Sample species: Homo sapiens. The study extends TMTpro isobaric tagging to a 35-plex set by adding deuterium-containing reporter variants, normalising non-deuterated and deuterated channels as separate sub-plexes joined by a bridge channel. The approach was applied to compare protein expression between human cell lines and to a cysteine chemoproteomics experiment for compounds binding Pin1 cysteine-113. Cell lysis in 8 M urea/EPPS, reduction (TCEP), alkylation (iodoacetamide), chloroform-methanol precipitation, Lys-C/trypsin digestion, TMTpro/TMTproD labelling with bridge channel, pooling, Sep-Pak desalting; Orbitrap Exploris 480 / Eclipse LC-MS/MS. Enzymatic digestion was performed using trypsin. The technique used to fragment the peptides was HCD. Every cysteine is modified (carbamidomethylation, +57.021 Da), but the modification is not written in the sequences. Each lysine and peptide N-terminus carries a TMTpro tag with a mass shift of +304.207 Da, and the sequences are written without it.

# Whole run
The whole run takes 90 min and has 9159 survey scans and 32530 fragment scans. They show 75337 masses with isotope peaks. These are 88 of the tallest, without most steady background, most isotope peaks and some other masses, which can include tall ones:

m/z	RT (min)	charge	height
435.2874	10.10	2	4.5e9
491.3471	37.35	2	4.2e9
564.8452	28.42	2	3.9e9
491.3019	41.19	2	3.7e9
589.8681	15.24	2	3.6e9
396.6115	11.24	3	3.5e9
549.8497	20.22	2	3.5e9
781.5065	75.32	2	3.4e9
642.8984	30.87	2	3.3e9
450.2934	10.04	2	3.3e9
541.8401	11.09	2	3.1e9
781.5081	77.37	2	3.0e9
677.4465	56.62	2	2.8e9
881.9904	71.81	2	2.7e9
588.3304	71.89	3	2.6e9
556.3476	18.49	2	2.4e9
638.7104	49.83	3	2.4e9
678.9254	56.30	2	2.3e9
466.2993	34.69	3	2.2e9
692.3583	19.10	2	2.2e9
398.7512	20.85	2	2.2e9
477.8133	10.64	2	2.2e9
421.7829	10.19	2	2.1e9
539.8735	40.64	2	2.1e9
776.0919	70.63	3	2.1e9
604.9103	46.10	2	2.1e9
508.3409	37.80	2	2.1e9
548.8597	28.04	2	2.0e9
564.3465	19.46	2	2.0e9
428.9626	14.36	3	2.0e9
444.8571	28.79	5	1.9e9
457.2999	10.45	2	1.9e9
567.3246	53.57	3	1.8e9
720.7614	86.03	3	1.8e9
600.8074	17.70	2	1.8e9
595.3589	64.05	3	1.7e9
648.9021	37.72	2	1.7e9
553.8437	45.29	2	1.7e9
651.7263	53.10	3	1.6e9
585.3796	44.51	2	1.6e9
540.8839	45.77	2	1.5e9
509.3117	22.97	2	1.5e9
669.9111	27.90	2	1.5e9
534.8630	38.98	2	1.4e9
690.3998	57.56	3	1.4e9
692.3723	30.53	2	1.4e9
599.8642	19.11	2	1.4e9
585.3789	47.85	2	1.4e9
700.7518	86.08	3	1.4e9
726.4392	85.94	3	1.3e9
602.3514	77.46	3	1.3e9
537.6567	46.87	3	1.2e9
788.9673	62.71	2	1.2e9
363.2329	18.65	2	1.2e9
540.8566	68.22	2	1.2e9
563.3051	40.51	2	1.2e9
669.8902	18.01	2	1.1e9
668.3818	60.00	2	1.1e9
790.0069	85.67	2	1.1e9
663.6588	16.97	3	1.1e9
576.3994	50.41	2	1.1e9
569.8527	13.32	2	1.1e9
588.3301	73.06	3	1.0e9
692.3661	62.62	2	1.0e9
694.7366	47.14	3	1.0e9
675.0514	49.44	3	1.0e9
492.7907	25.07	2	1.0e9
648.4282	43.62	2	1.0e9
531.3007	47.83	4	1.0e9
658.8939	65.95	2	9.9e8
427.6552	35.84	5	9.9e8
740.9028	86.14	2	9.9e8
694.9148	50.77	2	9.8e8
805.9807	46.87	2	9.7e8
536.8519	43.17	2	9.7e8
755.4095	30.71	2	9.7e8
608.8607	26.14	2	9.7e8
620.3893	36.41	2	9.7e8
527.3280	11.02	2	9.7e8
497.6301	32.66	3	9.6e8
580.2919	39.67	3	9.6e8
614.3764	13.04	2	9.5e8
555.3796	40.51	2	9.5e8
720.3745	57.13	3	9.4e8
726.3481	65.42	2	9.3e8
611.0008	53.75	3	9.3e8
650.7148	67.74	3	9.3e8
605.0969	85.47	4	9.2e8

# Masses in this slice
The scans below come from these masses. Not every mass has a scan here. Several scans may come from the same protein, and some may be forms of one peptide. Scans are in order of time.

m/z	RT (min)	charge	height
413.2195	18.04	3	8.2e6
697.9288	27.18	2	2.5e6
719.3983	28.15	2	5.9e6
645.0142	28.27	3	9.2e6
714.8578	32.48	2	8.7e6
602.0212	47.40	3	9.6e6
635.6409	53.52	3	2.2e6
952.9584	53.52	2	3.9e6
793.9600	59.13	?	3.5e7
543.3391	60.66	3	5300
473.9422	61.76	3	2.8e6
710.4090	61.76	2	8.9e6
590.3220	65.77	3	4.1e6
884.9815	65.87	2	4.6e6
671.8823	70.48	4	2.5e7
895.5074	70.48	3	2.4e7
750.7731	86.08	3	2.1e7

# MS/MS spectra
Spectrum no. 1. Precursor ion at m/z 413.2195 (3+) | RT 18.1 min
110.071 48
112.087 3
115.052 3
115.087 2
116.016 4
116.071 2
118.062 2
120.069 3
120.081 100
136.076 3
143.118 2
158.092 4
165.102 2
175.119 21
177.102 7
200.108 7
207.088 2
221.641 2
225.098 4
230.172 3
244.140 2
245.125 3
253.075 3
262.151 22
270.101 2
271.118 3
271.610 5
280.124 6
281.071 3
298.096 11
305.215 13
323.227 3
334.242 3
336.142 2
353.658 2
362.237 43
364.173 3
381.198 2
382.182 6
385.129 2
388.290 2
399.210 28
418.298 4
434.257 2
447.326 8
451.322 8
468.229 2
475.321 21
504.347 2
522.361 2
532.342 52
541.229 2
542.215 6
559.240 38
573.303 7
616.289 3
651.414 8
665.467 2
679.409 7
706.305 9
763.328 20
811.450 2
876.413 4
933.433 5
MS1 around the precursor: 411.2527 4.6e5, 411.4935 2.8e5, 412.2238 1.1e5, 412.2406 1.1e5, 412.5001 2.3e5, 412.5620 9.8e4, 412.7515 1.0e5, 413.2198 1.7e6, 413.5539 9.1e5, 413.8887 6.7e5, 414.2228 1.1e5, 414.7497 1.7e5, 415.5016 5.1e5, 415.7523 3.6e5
Matches:
- GLGFCHSR, probability 0.99
Source protein: Cyclin-dependent kinase 5 (CDK5, Q00535)
Fragment assignments: y1 175.119; y2 262.151; y3 399.210; y3^2 200.108; y4 559.240; y4^2 280.124; y5 706.305; y5^2 353.658; y6 763.328; y7 876.413; b1 362.237; b2 475.321; b3 532.342; b4 679.409; y1-NH3 158.092; y2-H2O 244.140; y2-NH3 245.125; y3-H2O 381.198; y3-NH3 382.182; y4-H2O 541.229; y4-NH3 542.215; y4-H2O^2 271.118; y4-NH3^2 271.610; a1 334.242; a2 447.326; a3 504.347; a4 651.414; internal HS-H2O 207.088; internal HS 225.098; internal CH-CO 270.101; internal CH 298.096; internal CHS 385.129; immonium H 110.071; immonium R-NH3 112.087; immonium F 120.081; whole tag 305.215

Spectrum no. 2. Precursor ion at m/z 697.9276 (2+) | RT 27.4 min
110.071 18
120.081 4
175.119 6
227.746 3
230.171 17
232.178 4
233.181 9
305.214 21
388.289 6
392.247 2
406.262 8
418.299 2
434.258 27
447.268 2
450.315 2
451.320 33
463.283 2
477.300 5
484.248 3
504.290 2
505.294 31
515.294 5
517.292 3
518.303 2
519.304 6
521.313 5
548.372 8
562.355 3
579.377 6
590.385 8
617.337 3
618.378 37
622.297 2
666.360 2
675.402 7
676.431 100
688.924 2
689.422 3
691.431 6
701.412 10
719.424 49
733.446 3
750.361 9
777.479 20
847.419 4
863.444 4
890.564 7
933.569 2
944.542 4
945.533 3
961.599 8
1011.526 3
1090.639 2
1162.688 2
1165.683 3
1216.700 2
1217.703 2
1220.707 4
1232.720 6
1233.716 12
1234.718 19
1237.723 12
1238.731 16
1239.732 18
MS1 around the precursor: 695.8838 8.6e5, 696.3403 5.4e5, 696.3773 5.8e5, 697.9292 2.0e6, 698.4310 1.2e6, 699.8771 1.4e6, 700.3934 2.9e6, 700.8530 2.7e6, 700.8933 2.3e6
Matches:
- EALTPQK, probability 0.99
Source protein: Lysine-specific histone demethylase 2 (KDM1B, Q8NB78)
Fragment assignments: y1 451.320; y2 579.377; y3 676.431; y4 777.479; y5 890.564; y6 961.599; b1 434.258; b2 505.294; b3 618.378; b4 719.424; b6 944.542; y2-NH3 562.355; b4-H2O 701.412; a1 406.262; a2 477.300; a3 590.385; a4 691.431; precursor-H2O^2 688.924; precursor-NH3^2 689.422; whole tag 305.214

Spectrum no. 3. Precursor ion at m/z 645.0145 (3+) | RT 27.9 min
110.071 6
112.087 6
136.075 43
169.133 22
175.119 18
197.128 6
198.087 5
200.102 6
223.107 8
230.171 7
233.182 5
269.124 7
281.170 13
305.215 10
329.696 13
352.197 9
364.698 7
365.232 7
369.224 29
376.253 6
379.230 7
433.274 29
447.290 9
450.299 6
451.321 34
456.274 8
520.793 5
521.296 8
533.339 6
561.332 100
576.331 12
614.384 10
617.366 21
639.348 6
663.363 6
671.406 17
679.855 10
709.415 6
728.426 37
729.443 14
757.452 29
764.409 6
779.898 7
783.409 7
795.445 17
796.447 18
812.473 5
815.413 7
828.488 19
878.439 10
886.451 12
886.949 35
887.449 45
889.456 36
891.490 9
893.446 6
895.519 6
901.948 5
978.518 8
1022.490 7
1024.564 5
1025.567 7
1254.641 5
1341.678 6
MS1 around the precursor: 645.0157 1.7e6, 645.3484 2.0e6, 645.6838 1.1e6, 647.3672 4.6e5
Matches:
- AAESTEEVSSLRPPR, probability 0.99
Source protein: Intermembrane lipid transfer protein VPS13C (VPS13C, Q709C8)
Fragment assignments: y1 175.119; y3 369.224; y7 812.473; y8^2 456.274; y9^2 520.793; b1 376.253; b2 447.290; b3 576.331; b4 663.363; b5 764.409; b6 893.446; b7 1022.490; y3-NH3 352.197; y7-NH3 795.445; immonium R-NH3 112.087; whole tag 305.215; y7-NH3 isotope 796.447

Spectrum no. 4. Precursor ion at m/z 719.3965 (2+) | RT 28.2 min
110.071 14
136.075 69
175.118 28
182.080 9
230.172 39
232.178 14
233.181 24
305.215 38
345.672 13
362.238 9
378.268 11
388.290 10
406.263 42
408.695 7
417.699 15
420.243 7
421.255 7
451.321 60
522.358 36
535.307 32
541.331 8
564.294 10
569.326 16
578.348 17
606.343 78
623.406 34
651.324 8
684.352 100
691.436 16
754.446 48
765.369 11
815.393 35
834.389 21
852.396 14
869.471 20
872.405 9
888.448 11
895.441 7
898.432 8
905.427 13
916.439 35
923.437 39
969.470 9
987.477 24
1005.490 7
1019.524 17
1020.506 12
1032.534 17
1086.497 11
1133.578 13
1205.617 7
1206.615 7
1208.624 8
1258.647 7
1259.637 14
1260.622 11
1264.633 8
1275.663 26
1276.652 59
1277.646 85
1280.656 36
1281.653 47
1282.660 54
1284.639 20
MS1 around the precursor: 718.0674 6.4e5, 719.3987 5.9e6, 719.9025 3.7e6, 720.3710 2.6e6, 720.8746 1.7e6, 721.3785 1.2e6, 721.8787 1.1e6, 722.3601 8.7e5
Matches:
- TYDMTAK, probability 0.99
Source protein: Intermembrane lipid transfer protein VPS13C (VPS13C, Q709C8)
Fragment assignments: y1 451.321; y2 522.358; y3 623.406; y4 754.446; y5 869.471; y6 1032.534; b1 406.263; b2 569.326; b3 684.352; b4 815.393; b5 916.439; b6 987.477; b5-H2O 898.432; b6-H2O 969.470; a1 378.268; a2 541.331; a5 888.448; immonium Y 136.075; whole tag 305.215

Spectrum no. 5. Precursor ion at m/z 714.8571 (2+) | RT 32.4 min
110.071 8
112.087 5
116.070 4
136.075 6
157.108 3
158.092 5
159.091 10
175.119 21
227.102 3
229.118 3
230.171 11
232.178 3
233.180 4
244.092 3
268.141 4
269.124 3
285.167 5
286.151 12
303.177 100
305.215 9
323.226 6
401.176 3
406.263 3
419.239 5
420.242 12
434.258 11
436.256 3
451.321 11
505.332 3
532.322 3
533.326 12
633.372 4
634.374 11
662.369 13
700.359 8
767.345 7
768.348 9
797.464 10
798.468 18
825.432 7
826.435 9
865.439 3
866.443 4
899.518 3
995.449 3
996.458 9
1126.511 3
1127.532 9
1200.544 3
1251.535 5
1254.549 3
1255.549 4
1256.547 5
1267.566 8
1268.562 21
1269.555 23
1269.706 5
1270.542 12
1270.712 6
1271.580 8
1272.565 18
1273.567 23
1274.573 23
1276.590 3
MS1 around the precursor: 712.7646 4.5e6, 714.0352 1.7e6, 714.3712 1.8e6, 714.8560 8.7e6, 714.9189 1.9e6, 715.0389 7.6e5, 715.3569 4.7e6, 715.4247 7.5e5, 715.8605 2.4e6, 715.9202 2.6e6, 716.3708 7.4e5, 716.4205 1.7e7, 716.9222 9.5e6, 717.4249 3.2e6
Matches:
- EVEYWDQR, probability 0.99
Source protein: EEF1A lysine methyltransferase 4 (EEF1AKMT4, P0DPD7) (or a close relative)
Fragment assignments: y1 175.119; y2 303.177; y5 767.345; y7 995.449; b1 434.258; b2 533.326; b3 662.369; b4 825.432; y1-H2O 157.108; y1-NH3 158.092; y2-H2O 285.167; y2-NH3 286.151; y3-NH3 401.176; a1 406.263; a2 505.332; a3 634.374; immonium R-NH3 112.087; immonium Y 136.075; immonium W 159.091; whole tag 305.215

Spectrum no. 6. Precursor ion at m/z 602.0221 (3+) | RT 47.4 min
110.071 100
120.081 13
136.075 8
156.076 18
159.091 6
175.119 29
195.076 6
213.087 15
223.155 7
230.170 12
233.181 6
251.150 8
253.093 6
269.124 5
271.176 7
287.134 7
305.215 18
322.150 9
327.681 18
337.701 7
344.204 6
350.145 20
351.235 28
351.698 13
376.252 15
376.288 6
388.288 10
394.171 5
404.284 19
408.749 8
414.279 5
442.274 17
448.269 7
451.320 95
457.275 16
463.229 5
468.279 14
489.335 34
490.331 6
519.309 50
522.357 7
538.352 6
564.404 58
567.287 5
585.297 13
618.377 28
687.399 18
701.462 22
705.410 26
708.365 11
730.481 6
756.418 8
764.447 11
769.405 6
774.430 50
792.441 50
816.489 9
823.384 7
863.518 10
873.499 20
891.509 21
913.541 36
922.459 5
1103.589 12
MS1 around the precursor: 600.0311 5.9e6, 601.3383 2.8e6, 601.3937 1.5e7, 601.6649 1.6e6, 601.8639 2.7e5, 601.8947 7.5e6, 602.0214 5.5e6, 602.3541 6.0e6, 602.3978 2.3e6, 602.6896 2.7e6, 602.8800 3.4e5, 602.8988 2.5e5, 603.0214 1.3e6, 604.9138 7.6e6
Matches:
- VDVSSVPDHLK, probability 0.99
Source protein: Intermembrane lipid transfer protein VPS13C (VPS13C, Q709C8)
Fragment assignments: y1 451.320; y2 564.404; y3 701.462; y3^2 351.235; y4 816.489; y4^2 408.749; y5 913.541; y5^2 457.275; b1 404.284; b2 519.309; b3 618.377; b4 705.410; b5 792.441; b6 891.509; b8 1103.589; y5-H2O^2 448.269; b4-H2O 687.399; b5-H2O 774.430; b6-H2O 873.499; a1 376.288; a5 764.447; a6 863.518; internal PD 213.087; internal HL-CO 223.155; internal HL 251.150; internal DH 253.093; internal PDH 350.145; internal PDHL 463.229; immonium H 110.071; whole tag 305.215

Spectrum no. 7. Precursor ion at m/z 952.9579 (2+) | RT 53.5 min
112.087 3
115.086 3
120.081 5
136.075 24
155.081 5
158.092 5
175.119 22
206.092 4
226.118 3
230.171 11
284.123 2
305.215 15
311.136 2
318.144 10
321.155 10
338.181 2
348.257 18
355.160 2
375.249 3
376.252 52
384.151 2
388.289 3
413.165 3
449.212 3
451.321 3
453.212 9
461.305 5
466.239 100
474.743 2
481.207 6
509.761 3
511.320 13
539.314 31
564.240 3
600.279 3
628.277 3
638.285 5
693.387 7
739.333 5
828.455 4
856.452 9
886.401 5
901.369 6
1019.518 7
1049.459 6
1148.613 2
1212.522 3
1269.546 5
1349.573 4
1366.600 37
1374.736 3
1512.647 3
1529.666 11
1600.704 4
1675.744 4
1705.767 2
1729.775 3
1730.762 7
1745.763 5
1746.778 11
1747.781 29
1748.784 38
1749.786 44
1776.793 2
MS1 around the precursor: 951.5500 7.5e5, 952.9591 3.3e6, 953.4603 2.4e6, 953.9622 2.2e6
Matches:
- AYPGYYFTGDGAYR, probability 0.99
Source protein: Acetyl-coenzyme A synthetase 2-like, mitochondrial (ACSS1, Q9NUB1)
Fragment assignments: y1 175.119; y2 338.181; y4 466.239; y6 638.285; y7 739.333; y8 886.401; y9 1049.459; y10 1212.522; y11 1269.546; y12 1366.600; y13 1529.666; b1 376.252; b2 539.314; b4 693.387; b5 856.452; b6 1019.518; y1-NH3 158.092; y2-NH3 321.155; y4-NH3 449.212; y5-NH3 564.240; y12-NH3 1349.573; y13-NH3 1512.647; a1 348.257; a2 511.320; a5 828.455; internal PG 155.081; internal YF 311.136; internal YPG 318.144; internal GYY 384.151; internal YPGY 481.207; internal PGYYF 628.277; immonium R-NH3 112.087; immonium F 120.081; immonium Y 136.075; whole tag 305.215

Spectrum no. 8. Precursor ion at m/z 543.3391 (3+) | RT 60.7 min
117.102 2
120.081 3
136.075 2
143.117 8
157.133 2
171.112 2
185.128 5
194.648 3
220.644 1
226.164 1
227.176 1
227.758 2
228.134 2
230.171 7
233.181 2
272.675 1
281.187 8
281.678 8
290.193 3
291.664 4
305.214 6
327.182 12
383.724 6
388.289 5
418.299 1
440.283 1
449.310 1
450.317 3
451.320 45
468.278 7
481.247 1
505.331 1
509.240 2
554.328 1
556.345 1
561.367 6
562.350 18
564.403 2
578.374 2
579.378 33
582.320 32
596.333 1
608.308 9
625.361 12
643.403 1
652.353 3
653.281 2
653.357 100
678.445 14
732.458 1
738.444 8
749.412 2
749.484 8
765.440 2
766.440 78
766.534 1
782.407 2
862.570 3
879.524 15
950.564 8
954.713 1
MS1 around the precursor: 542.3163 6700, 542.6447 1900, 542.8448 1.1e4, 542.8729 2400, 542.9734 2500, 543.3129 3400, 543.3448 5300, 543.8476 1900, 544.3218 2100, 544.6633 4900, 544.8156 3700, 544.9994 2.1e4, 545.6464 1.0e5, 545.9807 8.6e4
Matches:
- YNALLAVQK, probability 0.99
Source protein: V-type proton ATPase subunit H (ATP6V1H, Q9UI12)
Fragment assignments: y1 451.320; y1^2 226.164; y2 579.378; y2^2 290.193; y3 678.445; y4 749.484; y5 862.570; b1 468.278; b2 582.320; b3 653.357; b4 766.440; b5 879.524; b6 950.564; y2-H2O 561.367; y2-NH3 562.350; y2-NH3^2 281.678; y4-NH3 732.458; b4-NH3 749.412; a1 440.283; a2 554.328; a3 625.361; a4 738.444; internal AV-CO 143.117; internal AL-CO 157.133; internal AV 171.112; internal AL 185.128; internal LL 227.176; internal VQ 228.134; immonium Y 136.075; whole tag 305.214

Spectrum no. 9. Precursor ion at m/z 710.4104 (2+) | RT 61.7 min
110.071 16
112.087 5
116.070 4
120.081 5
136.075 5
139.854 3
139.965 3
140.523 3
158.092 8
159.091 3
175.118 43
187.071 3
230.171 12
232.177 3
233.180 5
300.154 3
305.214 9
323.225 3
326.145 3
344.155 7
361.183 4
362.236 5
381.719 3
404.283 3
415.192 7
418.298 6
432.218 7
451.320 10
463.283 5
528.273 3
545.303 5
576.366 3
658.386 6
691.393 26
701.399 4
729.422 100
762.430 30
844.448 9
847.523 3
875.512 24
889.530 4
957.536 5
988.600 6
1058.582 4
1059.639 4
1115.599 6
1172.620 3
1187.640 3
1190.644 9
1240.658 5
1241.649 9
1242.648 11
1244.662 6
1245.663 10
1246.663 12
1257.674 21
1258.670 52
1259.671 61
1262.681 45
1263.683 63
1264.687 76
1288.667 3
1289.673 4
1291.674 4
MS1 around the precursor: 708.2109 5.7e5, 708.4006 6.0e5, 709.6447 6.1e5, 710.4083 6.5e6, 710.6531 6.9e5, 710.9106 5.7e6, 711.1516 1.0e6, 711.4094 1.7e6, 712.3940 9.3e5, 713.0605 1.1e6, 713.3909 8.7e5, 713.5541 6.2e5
Matches:
- GTLDALLAGER, probability 0.99
Source protein: EEF1A lysine methyltransferase 4 (EEF1AKMT4, P0DPD7) (or a close relative)
Fragment assignments: y1 175.118; y3 361.183; y4 432.218; y5 545.303; y6 658.386; y7 729.422; y8 844.448; y9 957.536; y10 1058.582; b1 362.236; b2 463.283; b3 576.366; b4 691.393; b5 762.430; b6 875.512; b7 988.600; b8 1059.639; y1-NH3 158.092; y3-NH3 344.155; y4-NH3 415.192; y5-NH3 528.273; a6 847.523; precursor-H2O^2 701.399; internal LDA 300.154; immonium R-NH3 112.087; whole tag 305.214

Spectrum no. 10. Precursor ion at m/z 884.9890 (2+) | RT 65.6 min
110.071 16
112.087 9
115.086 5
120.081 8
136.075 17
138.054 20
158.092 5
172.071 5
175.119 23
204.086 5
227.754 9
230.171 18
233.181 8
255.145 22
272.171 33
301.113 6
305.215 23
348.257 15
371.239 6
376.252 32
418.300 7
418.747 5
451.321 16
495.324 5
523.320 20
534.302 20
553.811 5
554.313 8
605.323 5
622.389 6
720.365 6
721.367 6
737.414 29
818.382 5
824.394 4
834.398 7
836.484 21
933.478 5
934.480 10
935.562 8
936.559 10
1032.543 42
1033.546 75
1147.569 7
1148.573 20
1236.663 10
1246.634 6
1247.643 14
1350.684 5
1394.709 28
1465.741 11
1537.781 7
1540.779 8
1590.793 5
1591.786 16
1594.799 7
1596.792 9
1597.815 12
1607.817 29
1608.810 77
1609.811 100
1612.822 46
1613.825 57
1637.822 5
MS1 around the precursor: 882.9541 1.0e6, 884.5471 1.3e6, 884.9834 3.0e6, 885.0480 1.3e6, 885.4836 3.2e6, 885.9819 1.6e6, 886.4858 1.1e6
Matches:
- AFVDVVNGEYVPR, probability 0.90
Source protein: Unconventional prefoldin RPB5 interactor 1 (URI1, O94763)
Fragment assignments: y1 175.119; y2 272.171; y3 371.239; y4 534.302; y6 720.365; y8 933.478; y9 1032.543; y10 1147.569; y11 1246.634; b1 376.252; b2 523.320; b3 622.389; b4 737.414; b5 836.484; y1-NH3 158.092; y2-NH3 255.145; a1 348.257; a2 495.324; internal NGE 301.113; immonium R-NH3 112.087; immonium F 120.081; immonium Y 136.075; whole tag 305.215

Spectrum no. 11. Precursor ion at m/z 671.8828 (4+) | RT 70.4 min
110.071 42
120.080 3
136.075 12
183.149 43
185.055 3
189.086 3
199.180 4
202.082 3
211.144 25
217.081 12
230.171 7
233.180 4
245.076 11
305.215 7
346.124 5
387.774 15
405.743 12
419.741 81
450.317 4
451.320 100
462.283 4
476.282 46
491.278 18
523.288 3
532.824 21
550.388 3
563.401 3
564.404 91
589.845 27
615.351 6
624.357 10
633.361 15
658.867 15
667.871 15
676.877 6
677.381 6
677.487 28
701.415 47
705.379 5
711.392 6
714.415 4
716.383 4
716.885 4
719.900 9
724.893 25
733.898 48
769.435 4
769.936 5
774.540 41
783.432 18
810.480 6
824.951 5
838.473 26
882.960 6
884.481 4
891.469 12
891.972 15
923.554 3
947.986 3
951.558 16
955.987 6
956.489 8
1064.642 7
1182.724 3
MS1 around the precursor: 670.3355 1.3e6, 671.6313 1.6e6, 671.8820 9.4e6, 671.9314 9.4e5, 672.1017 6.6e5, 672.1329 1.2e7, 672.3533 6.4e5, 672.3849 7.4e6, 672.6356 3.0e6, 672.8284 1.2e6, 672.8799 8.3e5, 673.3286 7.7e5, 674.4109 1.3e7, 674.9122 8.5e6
Matches:
- GEPLHIINSSNVTDEPLLK, probability 0.99
Source protein: Intermembrane lipid transfer protein VPS13C (VPS13C, Q709C8)
Fragment assignments: y1 451.320; y2 564.404; y3 677.487; y4 774.540; y4^2 387.774; b2 491.278; b4 701.415; b5 838.473; b5^2 419.741; b6 951.558; b6^2 476.282; b7 1064.642; b7^2 532.824; b8^2 589.845; b9^2 633.361; b10^2 676.877; b11^2 733.898; b12^2 783.432; b14^2 891.469; b15^2 955.987; b9-H2O^2 624.357; b10-H2O^2 667.871; b11-H2O^2 724.893; b13-H2O^2 824.951; b14-NH3^2 882.960; a5 810.480; internal PL-CO 183.149; internal TD-CO 189.086; internal NS 202.082; internal PL 211.144; internal TD 217.081; internal DE 245.076; internal TDE 346.124; immonium H 110.071; whole tag 305.215; b10^2 isotope 677.381; b14^2 isotope 891.972; b15^2 isotope 956.489

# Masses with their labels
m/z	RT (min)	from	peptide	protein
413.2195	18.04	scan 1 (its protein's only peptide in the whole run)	GLGFCHSR	CDK5 (rests on one peptide)
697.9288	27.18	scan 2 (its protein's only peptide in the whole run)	EALTPQK	KDM1B (rests on one peptide)
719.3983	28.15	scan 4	TYDMTAK	VPS13C
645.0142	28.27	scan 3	AAESTEEVSSLRPPR	VPS13C
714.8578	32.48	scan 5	EVEYWDQR	EEF1AKMT4 (or a close relative)
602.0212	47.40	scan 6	VDVSSVPDHLK	VPS13C
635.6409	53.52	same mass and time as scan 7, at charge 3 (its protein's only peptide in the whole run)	AYPGYYFTGDGAYR	ACSS1 (rests on one peptide)
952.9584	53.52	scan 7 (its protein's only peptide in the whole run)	AYPGYYFTGDGAYR	ACSS1 (rests on one peptide)
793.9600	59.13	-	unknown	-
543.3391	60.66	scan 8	YNALLAVQK	ATP6V1H
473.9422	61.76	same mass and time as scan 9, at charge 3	GTLDALLAGER	EEF1AKMT4 (or a close relative)
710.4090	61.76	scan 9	GTLDALLAGER	EEF1AKMT4 (or a close relative)
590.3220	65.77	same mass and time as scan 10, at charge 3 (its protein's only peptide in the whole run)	AFVDVVNGEYVPR	URI1 (rests on one peptide)
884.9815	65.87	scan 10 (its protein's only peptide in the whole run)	AFVDVVNGEYVPR	URI1 (rests on one peptide)
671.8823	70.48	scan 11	GEPLHIINSSNVTDEPLLK	VPS13C
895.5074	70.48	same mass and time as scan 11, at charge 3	GEPLHIINSSNVTDEPLLK	VPS13C
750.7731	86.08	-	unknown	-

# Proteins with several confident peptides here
- Scans 3, 4, 6 and 11: 4 peptides of Intermembrane lipid transfer protein VPS13C (VPS13C, Q709C8). These scans cover residues 1465-1471, 1489-1507, 1908-1918 and 3584-3598 of its 3753 residues.
- Scans 5 and 9: 2 peptides of EEF1A lysine methyltransferase 4 (EEF1AKMT4, P0DPD7). These scans cover residues 22-29 and 131-141 of its 255 residues. Each could also come from a close relative.